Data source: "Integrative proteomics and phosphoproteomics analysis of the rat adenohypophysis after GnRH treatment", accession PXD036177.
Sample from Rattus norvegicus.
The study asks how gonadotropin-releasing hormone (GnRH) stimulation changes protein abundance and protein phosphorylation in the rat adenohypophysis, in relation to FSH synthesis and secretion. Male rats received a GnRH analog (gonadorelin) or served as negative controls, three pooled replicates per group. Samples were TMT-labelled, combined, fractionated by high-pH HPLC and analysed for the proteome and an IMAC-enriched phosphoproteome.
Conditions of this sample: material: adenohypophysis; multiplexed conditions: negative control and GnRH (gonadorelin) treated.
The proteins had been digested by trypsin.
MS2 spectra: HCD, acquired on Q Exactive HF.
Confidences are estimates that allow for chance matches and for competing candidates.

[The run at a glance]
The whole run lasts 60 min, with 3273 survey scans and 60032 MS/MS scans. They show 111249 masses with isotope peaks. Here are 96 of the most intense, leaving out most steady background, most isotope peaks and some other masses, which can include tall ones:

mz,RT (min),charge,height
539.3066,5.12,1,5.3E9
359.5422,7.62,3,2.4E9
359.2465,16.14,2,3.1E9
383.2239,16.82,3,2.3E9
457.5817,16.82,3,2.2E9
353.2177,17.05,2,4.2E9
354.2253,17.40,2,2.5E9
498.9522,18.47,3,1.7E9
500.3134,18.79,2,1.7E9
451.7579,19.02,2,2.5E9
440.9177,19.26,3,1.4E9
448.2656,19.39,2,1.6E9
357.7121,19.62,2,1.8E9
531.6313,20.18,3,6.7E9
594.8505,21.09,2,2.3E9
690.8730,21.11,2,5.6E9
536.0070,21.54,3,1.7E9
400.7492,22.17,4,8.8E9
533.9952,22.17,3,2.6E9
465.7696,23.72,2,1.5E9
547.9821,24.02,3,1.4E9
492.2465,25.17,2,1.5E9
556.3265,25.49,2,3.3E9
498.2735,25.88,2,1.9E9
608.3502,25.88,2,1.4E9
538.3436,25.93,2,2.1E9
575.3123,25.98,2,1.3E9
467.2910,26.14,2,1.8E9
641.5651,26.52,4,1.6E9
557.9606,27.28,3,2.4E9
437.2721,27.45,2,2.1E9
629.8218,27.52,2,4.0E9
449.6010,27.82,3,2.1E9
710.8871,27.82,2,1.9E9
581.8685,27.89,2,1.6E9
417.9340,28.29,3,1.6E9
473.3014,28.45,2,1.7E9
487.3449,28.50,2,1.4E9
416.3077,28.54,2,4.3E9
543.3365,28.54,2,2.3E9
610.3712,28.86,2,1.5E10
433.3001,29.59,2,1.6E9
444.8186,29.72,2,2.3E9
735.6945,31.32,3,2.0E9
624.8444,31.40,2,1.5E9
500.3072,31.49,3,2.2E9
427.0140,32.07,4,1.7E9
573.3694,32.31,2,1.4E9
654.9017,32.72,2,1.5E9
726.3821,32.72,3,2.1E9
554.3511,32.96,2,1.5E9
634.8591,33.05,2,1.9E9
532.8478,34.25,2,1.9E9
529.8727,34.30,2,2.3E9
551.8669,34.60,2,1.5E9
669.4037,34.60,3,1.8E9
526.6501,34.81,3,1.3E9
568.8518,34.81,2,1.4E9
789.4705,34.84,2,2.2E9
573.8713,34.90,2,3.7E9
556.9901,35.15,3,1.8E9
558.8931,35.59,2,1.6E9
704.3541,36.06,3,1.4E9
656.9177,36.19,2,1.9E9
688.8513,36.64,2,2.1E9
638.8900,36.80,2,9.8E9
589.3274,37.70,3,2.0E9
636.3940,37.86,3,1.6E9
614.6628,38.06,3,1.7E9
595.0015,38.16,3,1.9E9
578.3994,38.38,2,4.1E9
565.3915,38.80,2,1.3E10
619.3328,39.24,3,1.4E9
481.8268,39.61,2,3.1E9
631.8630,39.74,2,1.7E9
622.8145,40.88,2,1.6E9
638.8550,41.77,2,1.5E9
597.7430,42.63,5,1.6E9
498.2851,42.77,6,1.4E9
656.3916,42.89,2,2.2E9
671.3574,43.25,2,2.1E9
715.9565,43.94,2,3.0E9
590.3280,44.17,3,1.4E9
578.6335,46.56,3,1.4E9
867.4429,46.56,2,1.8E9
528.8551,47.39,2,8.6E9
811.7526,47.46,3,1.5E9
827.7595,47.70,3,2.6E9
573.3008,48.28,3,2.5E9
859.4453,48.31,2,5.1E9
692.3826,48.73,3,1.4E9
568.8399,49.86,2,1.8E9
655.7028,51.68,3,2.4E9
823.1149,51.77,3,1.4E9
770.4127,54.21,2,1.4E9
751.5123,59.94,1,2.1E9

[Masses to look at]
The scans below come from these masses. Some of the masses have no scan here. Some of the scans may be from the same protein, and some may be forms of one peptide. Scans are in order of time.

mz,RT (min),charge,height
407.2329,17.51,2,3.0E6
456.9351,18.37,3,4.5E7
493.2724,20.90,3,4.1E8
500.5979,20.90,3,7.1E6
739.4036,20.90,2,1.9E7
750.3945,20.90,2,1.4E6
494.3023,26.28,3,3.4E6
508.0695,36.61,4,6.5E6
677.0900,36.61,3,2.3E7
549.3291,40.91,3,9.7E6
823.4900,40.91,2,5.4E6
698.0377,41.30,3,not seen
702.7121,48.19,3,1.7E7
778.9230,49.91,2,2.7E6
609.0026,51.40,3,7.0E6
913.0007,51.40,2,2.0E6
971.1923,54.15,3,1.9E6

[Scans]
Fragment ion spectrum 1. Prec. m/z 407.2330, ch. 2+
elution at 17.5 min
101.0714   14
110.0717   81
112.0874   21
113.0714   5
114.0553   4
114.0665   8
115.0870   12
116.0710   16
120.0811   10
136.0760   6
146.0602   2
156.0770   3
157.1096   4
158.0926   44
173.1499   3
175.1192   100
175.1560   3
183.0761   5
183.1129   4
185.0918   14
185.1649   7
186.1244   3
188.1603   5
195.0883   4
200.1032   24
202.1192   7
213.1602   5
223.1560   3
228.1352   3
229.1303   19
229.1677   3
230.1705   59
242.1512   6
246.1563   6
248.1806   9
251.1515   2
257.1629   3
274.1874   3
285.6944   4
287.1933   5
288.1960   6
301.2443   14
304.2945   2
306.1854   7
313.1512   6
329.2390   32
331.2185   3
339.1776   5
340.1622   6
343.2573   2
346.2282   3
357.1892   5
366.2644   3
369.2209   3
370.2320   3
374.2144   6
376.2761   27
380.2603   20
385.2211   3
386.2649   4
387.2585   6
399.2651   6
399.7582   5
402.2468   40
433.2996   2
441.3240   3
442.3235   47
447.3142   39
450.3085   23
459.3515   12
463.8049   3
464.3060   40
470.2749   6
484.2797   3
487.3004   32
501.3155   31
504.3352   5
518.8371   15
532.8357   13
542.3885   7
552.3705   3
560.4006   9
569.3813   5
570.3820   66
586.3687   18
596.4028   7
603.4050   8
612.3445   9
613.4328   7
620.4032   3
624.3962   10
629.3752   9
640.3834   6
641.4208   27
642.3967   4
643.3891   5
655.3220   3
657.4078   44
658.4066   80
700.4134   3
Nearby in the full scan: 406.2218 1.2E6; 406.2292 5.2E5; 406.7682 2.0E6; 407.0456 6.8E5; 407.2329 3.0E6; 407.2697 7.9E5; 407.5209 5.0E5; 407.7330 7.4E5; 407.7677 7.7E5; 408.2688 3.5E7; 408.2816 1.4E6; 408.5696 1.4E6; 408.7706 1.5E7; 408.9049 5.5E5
Potential peptides:
1. [Acetyl]-AAQVGAVR (85%)
Source protein: Round spermatid basic protein 1 (Rsbn1, D4A1U7)
Ions assigned: 101.0714 is immonium Q; 112.0874 is immonium R-NH3; 114.0553 is b1; 157.1096 is y1-H2O; 158.0926 is y1-NH3; 175.1192 is y1; 185.0918 is b2; 228.1352 is internal-VGA; 257.1629 is y2-NH3; 274.1874 is y2; 313.1512 is b3; 385.2211 is y4-NH3; 402.2468 is y4; 501.3155 is y5; 612.3445 is y6-NH3; 629.3752 is y6; 700.4134 is y7

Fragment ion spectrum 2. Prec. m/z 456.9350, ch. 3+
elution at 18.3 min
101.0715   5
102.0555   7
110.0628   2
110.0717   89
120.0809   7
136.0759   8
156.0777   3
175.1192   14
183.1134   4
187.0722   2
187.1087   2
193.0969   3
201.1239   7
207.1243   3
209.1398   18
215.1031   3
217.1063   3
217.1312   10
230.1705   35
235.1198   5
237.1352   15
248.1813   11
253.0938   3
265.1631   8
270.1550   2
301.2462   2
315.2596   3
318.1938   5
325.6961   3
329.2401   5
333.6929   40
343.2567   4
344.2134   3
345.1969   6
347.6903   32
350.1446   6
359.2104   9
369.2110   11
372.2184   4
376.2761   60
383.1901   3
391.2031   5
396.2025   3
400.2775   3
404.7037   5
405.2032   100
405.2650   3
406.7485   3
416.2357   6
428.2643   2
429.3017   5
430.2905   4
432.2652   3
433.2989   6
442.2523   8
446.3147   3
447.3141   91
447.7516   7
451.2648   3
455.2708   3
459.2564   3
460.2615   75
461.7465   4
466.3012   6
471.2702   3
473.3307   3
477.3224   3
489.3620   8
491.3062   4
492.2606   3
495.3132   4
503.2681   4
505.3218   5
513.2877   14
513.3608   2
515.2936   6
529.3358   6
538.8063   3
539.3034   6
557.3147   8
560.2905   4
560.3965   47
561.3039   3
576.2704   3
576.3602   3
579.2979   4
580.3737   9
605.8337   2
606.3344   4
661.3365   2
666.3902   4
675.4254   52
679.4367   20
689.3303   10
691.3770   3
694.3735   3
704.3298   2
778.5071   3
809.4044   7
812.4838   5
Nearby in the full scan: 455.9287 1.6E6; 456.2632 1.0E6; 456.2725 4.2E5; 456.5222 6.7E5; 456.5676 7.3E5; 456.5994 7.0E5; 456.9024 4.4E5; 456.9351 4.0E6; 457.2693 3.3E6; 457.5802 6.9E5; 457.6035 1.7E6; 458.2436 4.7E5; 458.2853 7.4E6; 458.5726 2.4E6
Potential peptides:
1. [TMT6plex]-ETPHDIAK[TMT6plex] (99%)
Source protein: Sorbitol dehydrogenase (Sord, P27867)
Ions assigned: 102.0555 is immonium E; 110.0717 is immonium H; 207.1243 is internal-PH-CO; 230.1705 is whole tag; 235.1198 is internal-PH; 253.0938 is internal-HD; 347.6903 is b4^2+; 350.1446 is internal-PHD; 359.2104 is b1; 376.2761 is y1; 396.2025 is b5-H2O^2+; 405.2032 is b5^2+; 406.7485 is y5^2+; 429.3017 is y2-H2O; 430.2905 is y2-NH3; 432.2652 is a2; 442.2523 is b2-H2O; 447.3141 is y2; 451.2648 is precursor-NH3^3+; 455.2708 is y6^2+; 460.2615 is b2; 461.7465 is b6^2+; 539.3034 is b3-H2O; 557.3147 is b3; 560.3965 is y3; 675.4254 is y4; 694.3735 is b4; 809.4044 is b5; 812.4838 is y5

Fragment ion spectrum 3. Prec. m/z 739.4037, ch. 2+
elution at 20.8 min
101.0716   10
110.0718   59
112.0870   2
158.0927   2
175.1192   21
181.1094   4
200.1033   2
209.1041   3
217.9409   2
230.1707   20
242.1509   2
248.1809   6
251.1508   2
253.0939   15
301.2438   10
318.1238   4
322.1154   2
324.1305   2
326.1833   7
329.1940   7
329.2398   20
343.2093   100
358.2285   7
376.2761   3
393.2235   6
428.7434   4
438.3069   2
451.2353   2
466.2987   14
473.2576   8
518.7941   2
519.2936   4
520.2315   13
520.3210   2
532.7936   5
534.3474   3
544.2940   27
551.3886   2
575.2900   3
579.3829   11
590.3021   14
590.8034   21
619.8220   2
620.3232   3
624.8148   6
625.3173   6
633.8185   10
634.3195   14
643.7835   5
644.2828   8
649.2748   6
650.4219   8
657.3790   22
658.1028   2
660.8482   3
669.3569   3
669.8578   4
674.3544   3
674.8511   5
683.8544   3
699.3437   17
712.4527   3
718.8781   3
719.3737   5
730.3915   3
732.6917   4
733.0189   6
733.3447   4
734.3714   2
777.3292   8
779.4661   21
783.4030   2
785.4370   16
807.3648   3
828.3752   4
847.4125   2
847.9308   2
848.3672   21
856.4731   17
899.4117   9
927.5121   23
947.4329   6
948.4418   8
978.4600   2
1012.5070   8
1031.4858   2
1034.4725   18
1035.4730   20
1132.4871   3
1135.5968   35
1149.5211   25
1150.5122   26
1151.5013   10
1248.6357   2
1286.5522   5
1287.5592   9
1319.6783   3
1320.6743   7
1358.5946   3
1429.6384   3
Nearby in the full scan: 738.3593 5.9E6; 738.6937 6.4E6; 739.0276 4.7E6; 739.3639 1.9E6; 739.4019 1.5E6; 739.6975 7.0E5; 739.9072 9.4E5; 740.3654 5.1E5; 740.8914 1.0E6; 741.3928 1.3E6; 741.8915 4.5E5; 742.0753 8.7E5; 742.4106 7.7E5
Potential peptides:
1. [TMT6plex]-VHLAEPSGDPAR (99%)
Source protein: 14 kDa phosphohistidine phosphatase (Phpt1, A6JT83)
Ions assigned: 110.0718 is immonium H; 112.0870 is immonium R-NH3; 158.0927 is y1-NH3; 175.1192 is y1; 230.1707 is whole tag; 301.2438 is a1; 326.1833 is y3-NH3; 329.2398 is b1; 343.2093 is y3; 438.3069 is a2; 466.2987 is b2; 551.3886 is a3; 575.2900 is y11^2+; 579.3829 is b3; 650.4219 is b4; 699.3437 is y7; 730.3915 is precursor-H2O^2+; 779.4661 is b5; 1012.5070 is y10; 1135.5968 is b9
Likely interfering peptide: [TMT6plex]-NEAIQAAHDSVAQEGQC[Carbamidomethyl]R, charge 3, m/z 738.36; its peaks: 473.2576 is b2; 520.2315 is y4; 544.2940 is b3; 649.2748 is y5; 657.3790 is b4; 777.3292 is y6; 785.4370 is b5; 848.3672 is y7; 856.4731 is b6; 927.5121 is b7; 947.4329 is y8; 1034.4725 is y9; 1286.5522 is y11

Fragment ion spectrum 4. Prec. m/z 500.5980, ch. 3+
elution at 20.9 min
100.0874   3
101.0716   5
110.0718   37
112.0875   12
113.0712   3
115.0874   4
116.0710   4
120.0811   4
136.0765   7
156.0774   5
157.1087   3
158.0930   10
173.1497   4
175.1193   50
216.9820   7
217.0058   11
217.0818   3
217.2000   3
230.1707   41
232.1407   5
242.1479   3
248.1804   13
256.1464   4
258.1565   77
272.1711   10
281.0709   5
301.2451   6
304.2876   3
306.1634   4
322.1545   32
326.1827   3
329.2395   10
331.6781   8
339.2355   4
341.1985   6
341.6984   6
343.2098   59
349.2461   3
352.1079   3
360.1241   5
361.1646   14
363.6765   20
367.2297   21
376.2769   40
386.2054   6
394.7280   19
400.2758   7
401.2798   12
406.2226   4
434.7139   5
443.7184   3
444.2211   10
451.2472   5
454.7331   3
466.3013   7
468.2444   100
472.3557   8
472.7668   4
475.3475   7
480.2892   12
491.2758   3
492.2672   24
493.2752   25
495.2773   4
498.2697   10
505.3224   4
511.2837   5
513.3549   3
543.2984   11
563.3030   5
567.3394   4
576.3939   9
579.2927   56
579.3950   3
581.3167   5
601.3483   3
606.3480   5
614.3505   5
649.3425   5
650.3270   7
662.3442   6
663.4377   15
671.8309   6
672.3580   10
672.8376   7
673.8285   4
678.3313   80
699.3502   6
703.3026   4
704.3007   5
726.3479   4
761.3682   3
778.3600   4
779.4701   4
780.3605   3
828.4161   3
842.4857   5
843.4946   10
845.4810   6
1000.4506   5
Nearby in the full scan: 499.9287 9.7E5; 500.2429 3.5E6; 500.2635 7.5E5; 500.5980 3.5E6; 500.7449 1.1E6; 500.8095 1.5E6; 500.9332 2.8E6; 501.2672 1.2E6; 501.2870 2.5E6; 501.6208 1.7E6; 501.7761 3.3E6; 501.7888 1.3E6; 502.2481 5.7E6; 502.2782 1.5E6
Against scan 3, the neutral mass is about 21.98 Da heavier. The peaks in common include that scan's b1, b2, y1, y3 and y7.
Potential peptides:
1. [TMT6plex]-VHLAEPSGDPAR with a sodium ion in place of a proton (+21.982 Da) (unlocalised) (90%)
Source protein: 14 kDa phosphohistidine phosphatase (Phpt1, A6JT83)
Ions assigned: 110.0718 is immonium H; 112.0875 is immonium R-NH3; 157.1087 is y1-H2O; 158.0930 is y1-NH3; 175.1193 is y1; 230.1707 is whole tag; 301.2451 is a1; 326.1827 is y3-NH3; 329.2395 is b1; 343.2098 is y3; 466.3013 is b2; 579.2927 is b9^2+; 699.3502 is y7

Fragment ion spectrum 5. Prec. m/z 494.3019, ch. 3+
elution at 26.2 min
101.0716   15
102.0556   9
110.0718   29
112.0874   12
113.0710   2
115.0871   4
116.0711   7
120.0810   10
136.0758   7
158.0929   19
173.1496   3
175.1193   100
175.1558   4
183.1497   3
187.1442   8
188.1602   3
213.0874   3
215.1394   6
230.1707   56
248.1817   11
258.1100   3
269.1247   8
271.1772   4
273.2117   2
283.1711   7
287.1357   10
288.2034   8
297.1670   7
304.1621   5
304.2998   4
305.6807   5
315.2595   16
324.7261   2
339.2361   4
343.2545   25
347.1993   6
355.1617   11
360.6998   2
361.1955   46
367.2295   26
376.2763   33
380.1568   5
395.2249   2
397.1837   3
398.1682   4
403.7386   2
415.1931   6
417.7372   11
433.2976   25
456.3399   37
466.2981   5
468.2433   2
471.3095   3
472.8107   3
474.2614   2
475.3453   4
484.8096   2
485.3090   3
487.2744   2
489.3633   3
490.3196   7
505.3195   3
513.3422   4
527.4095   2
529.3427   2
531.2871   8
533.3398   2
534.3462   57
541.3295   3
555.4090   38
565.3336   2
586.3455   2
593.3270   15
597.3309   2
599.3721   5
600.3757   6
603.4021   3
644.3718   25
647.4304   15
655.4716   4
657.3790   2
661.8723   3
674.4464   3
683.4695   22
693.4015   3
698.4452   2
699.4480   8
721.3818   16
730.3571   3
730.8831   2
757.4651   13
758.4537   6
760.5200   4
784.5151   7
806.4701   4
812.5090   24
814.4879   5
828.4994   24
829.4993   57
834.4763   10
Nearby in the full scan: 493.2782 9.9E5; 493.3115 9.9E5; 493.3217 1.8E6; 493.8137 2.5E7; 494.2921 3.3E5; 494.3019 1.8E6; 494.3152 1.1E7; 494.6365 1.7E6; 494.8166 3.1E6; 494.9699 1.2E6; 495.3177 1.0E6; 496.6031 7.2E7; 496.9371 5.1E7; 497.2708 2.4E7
Potential peptides:
1. [TMT6plex]-HPQELLASK[TMT6plex] (90%)
Source protein: Carboxylic ester hydrolase (Ces2j, D3ZP14)
Ions assigned: 101.0716 is immonium Q; 102.0556 is immonium E; 110.0718 is immonium H; 230.1707 is whole tag; 339.2361 is a1; 355.1617 is internal-PQE; 361.1955 is b4^2+; 367.2295 is b1; 376.2763 is y1; 417.7372 is b5^2+; 468.2433 is internal-PQEL; 534.3462 is y3; 647.4304 is y4; 721.3818 is b4; 760.5200 is y5; 806.4701 is a5; 834.4763 is b5

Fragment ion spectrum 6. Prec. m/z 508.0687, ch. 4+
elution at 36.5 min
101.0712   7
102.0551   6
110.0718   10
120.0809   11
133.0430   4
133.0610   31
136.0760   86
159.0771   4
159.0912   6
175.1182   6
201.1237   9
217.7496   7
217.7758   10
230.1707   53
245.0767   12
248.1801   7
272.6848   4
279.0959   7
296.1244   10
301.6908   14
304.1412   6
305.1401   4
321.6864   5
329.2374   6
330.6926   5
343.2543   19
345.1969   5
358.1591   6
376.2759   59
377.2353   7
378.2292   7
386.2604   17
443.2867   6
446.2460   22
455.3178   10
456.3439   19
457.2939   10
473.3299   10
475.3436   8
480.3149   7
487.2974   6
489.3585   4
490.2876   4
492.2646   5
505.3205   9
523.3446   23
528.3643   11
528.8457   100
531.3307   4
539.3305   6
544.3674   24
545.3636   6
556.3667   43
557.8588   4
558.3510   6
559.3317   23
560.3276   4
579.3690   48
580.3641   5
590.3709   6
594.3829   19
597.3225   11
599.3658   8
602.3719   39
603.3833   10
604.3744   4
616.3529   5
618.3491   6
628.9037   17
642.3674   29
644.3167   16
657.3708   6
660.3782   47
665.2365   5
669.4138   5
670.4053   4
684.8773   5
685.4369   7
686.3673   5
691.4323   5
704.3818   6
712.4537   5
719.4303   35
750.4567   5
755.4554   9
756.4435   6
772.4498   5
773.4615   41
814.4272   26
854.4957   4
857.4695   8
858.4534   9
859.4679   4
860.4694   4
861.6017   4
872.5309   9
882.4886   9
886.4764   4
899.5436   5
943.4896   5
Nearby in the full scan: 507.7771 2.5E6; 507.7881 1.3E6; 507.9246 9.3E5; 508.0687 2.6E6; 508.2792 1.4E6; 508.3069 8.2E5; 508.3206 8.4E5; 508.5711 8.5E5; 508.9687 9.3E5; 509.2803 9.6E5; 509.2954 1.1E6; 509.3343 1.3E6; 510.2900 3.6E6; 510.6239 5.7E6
Potential peptides:
1. [TMT6plex]-SEITLVTPK[TMT6plex]PEK[TMT6plex] (99%)
Source protein: Coatomer subunit gamma-2 (Copg2, D4ABY2)
Ions assigned: 102.0551 is immonium E; 230.1707 is whole tag; 301.6908 is y3^2+; 376.2759 is y1; 446.2460 is b2; 480.3149 is y4^2+; 505.3205 is y2; 528.8457 is y5^2+; 531.3307 is a3; 556.3667 is internal-TPK[TMT6plex]; 559.3317 is b3; 579.3690 is y6^2+; 602.3719 is y3; 628.9037 is y7^2+; 642.3674 is b4-H2O; 660.3782 is b4; 755.4554 is b5-H2O; 773.4615 is b5; 872.5309 is b6

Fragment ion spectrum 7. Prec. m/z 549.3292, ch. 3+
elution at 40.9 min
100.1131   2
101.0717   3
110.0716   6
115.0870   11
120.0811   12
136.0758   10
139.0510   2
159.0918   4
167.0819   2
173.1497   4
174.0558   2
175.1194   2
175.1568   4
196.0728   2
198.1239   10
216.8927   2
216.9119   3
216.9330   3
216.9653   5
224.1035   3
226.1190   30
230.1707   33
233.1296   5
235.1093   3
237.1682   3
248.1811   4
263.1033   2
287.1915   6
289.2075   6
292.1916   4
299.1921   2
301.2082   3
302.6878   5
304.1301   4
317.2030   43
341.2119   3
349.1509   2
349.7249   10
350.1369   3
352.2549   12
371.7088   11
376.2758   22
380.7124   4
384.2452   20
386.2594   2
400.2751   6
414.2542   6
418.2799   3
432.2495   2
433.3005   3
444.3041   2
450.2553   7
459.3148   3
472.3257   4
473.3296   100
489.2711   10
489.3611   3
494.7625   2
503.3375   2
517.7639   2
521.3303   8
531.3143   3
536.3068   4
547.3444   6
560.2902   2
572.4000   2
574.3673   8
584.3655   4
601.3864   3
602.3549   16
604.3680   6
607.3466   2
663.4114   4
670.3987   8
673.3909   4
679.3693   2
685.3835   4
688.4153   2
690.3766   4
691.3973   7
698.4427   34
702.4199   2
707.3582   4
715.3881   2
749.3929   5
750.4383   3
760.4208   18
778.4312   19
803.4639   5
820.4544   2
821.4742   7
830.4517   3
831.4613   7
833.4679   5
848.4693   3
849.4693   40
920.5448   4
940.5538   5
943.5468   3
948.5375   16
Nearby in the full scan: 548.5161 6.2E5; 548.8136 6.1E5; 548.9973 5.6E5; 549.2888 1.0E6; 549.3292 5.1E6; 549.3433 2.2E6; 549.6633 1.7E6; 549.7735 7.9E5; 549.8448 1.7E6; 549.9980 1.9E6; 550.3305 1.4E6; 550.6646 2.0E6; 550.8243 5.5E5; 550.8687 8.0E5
Potential peptides:
1. [TMT6plex]-GIFGSSAVPQPK[TMT6plex] (99%)
Source protein: Lysine-specific histone demethylase (Kdm1a, A0ABK0LI04)
Ions assigned: 101.0717 is immonium Q; 120.0811 is immonium F; 198.1239 is internal-PQ-CO; 226.1190 is internal-PQ; 230.1707 is whole tag; 237.1682 is y2^2+; 287.1915 is b1; 341.2119 is y4-NH3^2+; 349.7249 is y4^2+; 376.2758 is y1; 400.2751 is b2; 473.3296 is y2; 547.3444 is b3; 584.3655 is y3-NH3; 601.3864 is y3; 604.3680 is b4; 673.3909 is b5-H2O; 691.3973 is b5; 698.4427 is y4; 750.4383 is a6; 760.4208 is b6-H2O; 778.4312 is b6; 821.4742 is a7; 831.4613 is b7-H2O; 849.4693 is b7; 920.5448 is a8; 948.5375 is b8

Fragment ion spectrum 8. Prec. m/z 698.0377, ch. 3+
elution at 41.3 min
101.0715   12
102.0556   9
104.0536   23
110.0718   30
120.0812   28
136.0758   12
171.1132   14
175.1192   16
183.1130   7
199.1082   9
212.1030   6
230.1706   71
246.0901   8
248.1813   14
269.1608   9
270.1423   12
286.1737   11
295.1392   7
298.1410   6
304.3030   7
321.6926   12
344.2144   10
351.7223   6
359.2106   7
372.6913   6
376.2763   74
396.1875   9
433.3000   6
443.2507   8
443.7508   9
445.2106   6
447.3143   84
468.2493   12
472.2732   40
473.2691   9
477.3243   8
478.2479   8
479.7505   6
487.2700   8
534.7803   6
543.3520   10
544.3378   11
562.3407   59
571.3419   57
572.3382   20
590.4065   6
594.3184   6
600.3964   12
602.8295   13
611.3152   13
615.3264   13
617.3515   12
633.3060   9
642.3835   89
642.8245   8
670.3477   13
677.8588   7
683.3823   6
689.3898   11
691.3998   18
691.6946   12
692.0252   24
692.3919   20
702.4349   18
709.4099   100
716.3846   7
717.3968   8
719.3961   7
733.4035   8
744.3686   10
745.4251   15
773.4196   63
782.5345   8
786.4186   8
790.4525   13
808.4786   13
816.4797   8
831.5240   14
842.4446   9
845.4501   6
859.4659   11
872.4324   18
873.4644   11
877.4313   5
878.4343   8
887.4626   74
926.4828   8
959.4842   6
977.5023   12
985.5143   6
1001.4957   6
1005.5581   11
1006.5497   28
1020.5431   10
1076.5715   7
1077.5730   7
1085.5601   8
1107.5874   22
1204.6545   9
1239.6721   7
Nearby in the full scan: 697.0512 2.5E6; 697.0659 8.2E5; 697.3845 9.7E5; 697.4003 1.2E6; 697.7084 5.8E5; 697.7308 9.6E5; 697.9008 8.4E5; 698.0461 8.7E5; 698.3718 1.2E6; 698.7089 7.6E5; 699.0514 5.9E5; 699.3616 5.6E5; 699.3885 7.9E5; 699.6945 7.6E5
Potential peptides:
1. [TMT6plex]-EQQEQLSFQQTLIDR (90%)
Source protein: TRAF family member-associated NFKB activator (Tank, A0A8I6AIS2)
Ions assigned: 101.0715 is immonium Q; 102.0556 is immonium E; 120.0812 is immonium F; 175.1192 is y1; 230.1706 is whole tag; 359.2106 is b1; 487.2700 is b2; 615.3264 is b3; 617.3515 is y5; 692.0252 is precursor-H2O^3+; 744.3686 is b4; 745.4251 is y6; 872.4324 is b5; 873.4644 is y7; 985.5143 is b6; 1020.5431 is y8; 1107.5874 is y9

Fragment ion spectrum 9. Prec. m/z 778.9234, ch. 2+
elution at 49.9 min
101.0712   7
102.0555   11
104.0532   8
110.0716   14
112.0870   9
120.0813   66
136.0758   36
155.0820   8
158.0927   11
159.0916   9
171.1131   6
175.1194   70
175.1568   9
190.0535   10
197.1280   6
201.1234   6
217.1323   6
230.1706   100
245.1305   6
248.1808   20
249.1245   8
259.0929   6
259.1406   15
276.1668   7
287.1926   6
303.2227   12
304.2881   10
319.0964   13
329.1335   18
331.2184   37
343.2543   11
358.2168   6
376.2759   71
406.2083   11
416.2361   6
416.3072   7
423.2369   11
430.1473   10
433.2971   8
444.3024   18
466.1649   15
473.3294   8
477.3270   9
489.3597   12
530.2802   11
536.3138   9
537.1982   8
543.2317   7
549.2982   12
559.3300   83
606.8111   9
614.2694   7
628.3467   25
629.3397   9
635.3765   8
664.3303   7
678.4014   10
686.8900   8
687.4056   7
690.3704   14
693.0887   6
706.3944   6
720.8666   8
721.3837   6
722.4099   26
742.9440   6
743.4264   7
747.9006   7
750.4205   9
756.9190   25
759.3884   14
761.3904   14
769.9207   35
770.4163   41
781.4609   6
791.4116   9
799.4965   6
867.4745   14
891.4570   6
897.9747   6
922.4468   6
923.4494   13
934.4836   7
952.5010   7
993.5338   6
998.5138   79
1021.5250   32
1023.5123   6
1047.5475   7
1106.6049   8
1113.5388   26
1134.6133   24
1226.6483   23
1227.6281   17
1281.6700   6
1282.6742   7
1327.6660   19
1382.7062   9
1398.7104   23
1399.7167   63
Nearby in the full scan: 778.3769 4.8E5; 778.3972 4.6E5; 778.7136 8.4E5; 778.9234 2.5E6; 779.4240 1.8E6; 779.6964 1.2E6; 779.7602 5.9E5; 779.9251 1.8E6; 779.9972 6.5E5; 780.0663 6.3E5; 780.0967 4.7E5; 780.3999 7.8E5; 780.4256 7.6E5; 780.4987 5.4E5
Potential peptides:
1. [TMT6plex]-TIDMSPFLFTR (99%)
Source protein: FAD-dependent oxidoreductase domain-containing protein 1 (Foxred1, A6JYJ8)
Ions assigned: 104.0532 is immonium M; 112.0870 is immonium R-NH3; 120.0813 is immonium F; 158.0927 is y1-NH3; 175.1194 is y1; 217.1323 is internal-PF-CO; 230.1706 is whole tag; 245.1305 is internal-PF; 249.1245 is internal-FT; 259.1406 is y2-NH3; 276.1668 is y2; 303.2227 is a1; 331.2184 is b1; 406.2083 is y3-NH3; 416.3072 is a2; 423.2369 is y3; 444.3024 is b2; 559.3300 is b3; 690.3704 is b4; 759.3884 is b5-H2O; 769.9207 is precursor-H2O^2+; 770.4163 is precursor-NH3^2+; 867.4745 is y7; 993.5338 is a7; 998.5138 is y8; 1021.5250 is b7; 1113.5388 is y9; 1134.6133 is b8; 1281.6700 is b9; 1282.6742 is b9 iso1

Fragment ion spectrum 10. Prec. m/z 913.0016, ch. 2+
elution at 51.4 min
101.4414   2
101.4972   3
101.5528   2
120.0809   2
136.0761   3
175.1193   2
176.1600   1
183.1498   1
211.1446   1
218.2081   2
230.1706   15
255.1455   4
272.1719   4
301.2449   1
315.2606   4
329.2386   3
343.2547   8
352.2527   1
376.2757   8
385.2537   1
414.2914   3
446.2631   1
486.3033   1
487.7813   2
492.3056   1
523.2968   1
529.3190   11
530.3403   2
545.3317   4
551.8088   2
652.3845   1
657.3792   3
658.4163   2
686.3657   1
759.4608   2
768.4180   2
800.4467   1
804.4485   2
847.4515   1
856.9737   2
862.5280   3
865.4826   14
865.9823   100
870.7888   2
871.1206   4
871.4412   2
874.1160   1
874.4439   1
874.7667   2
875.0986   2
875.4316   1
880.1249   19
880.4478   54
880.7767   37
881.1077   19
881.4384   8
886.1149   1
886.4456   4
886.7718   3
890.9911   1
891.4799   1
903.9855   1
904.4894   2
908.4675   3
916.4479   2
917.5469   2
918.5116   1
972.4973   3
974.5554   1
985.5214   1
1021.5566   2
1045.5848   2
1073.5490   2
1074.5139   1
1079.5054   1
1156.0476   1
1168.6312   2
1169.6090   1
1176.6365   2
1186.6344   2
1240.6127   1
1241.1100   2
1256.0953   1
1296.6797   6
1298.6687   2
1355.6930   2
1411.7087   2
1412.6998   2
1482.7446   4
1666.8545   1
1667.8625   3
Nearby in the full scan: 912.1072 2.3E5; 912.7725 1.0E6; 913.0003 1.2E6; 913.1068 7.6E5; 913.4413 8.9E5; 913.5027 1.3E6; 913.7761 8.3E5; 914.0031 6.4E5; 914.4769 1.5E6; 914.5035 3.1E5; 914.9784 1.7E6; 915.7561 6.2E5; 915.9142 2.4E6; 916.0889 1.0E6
Potential peptides:
1. [TMT6plex]-IADQFLGAMYTLPR (99%)
Source protein: Lysine-specific histone demethylase (Kdm1a, A0ABK0LI04)
Ions assigned: 120.0809 is immonium F; 136.0761 is immonium Y; 175.1193 is y1; 230.1706 is whole tag; 255.1455 is y2-NH3; 272.1719 is y2; 315.2606 is a1; 343.2547 is b1; 385.2537 is y3; 414.2914 is b2; 486.3033 is y4; 529.3190 is b3; 657.3792 is b4; 804.4485 is b5; 903.9855 is precursor-H2O^2+; 904.4894 is precursor-NH3^2+; 908.4675 is y8; 974.5554 is b7; 1021.5566 is y9; 1045.5848 is b8; 1168.6312 is y10; 1176.6365 is b9; 1296.6797 is y11; 1411.7087 is y12; 1412.6998 is y12 iso1; 1482.7446 is y13

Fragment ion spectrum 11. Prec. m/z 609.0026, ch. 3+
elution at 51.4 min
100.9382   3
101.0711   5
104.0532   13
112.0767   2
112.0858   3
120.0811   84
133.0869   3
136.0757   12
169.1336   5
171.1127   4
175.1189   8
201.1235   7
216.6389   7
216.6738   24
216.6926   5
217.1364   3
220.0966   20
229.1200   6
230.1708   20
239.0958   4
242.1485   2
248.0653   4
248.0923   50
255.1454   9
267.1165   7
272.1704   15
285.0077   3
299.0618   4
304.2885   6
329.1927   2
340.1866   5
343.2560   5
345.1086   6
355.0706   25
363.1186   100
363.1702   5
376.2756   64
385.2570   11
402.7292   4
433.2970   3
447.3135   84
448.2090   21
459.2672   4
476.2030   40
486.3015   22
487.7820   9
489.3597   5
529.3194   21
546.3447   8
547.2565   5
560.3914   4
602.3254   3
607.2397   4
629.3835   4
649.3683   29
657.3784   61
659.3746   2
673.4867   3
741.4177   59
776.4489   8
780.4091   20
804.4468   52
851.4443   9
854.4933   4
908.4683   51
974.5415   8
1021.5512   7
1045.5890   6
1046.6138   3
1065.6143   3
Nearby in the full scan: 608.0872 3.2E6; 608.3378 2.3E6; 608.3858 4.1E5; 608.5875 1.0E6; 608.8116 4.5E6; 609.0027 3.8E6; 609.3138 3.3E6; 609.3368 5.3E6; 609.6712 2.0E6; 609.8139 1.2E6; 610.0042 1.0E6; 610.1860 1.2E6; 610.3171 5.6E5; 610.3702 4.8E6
The same neutral mass as scan 10, at another charge and at about the same time. The peaks in common include scan 10's b5, b8, y1, y2, y3, y4, y8 and y9.
Potential peptides:
1. [TMT6plex]-IADQFLGAMYTLPR (99%)
Source protein: Lysine-specific histone demethylase (Kdm1a, A0ABK0LI04)
Ions assigned: 101.0711 is immonium Q; 104.0532 is immonium M; 112.0858 is immonium R-NH3; 120.0811 is immonium F; 136.0757 is immonium Y; 175.1189 is y1; 230.1708 is whole tag; 242.1485 is internal-LGA; 255.1454 is y2-NH3; 272.1704 is y2; 343.2560 is b1; 385.2570 is y3; 486.3015 is y4; 529.3194 is b3; 629.3835 is a4; 649.3683 is y5; 657.3784 is b4; 776.4489 is a5; 780.4091 is y6; 804.4468 is b5; 851.4443 is y7; 908.4683 is y8; 1021.5512 is y9; 1045.5890 is b8

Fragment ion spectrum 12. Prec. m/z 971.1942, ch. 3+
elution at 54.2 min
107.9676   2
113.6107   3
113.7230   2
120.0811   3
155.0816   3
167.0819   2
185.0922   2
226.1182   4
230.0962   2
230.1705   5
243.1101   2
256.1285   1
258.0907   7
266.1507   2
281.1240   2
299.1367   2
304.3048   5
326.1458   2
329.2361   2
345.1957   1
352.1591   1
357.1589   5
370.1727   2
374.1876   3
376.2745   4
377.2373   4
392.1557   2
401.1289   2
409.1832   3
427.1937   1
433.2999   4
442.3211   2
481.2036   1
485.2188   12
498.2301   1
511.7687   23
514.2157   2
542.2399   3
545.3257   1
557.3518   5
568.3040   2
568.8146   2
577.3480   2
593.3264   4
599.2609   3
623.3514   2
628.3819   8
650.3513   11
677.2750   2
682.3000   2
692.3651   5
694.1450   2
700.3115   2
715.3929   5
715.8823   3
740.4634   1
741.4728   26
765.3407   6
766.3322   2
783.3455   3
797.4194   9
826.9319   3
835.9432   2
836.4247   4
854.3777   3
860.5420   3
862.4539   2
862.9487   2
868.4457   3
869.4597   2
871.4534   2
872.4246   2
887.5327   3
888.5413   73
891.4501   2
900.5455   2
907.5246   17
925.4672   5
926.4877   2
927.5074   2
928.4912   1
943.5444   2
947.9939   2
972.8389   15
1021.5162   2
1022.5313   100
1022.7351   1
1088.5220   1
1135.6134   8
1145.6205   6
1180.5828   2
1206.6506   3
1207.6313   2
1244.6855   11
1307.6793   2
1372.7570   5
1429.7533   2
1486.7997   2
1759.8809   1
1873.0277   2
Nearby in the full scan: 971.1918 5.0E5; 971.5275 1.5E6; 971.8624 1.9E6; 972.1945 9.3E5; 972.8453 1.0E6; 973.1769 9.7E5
Potential peptides:
1. [TMT6plex]-ILSC[Carbamidomethyl]HSDVISPSAALISREGRNGSR (25%)
2. [TMT6plex]-DSVTIFGVSAGGTSVSSHVVSPM[Oxidation]SK[TMT6plex] as its M+1 isotope (15%)
More than one peptide fits the precursor and some of the fragments.
Ions assigned for the leading candidate: 230.1705 is whole tag; 927.5074 is b6; 1244.6855 is y11

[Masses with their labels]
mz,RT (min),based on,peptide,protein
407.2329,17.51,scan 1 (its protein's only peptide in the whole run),[Acetyl]-AAQVGAVR,Rsbn1 (rests on one peptide)
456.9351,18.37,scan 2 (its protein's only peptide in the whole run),[TMT6plex]-ETPHDIAK[TMT6plex],Sord (rests on one peptide)
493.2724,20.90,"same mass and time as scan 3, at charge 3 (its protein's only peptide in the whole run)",[TMT6plex]-VHLAEPSGDPAR,Phpt1 (rests on one peptide)
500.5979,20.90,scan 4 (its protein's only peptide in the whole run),"[TMT6plex]-VHLAEPSGDPAR plus a sodium ion in place of a proton (+21.982 Da), site not determined",Phpt1 (rests on one peptide)
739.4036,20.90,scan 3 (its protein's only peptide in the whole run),[TMT6plex]-VHLAEPSGDPAR,Phpt1 (rests on one peptide)
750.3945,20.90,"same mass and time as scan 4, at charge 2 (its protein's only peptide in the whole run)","[TMT6plex]-VHLAEPSGDPAR and a sodium ion in place of a proton (+21.982 Da), position not fixed by the fragments",Phpt1 (rests on one peptide)
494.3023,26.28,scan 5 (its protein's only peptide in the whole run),[TMT6plex]-HPQELLASK[TMT6plex],Ces2j (rests on one peptide)
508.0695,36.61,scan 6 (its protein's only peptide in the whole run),[TMT6plex]-SEITLVTPK[TMT6plex]PEK[TMT6plex],Copg2 (rests on one peptide)
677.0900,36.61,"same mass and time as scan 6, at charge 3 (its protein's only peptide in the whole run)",[TMT6plex]-SEITLVTPK[TMT6plex]PEK[TMT6plex],Copg2 (rests on one peptide)
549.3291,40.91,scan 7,[TMT6plex]-GIFGSSAVPQPK[TMT6plex],Kdm1a
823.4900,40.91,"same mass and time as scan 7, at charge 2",[TMT6plex]-GIFGSSAVPQPK[TMT6plex],Kdm1a
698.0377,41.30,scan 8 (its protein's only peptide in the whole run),[TMT6plex]-EQQEQLSFQQTLIDR,Tank (rests on one peptide)
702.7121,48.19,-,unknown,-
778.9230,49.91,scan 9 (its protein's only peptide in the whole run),[TMT6plex]-TIDMSPFLFTR,Foxred1 (rests on one peptide)
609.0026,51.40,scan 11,[TMT6plex]-IADQFLGAMYTLPR,Kdm1a
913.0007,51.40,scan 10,[TMT6plex]-IADQFLGAMYTLPR,Kdm1a
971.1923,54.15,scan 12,[TMT6plex]-ILSC[Carbamidomethyl]HSDVISPSAALISREGRNGSR (only a guess),-

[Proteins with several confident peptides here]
- Scans 7, 10 and 11: 2 peptides of Lysine-specific histone demethylase (Kdm1a, A0ABK0LI04). These scans cover residues 733-744 and 825-838 of its 860 residues.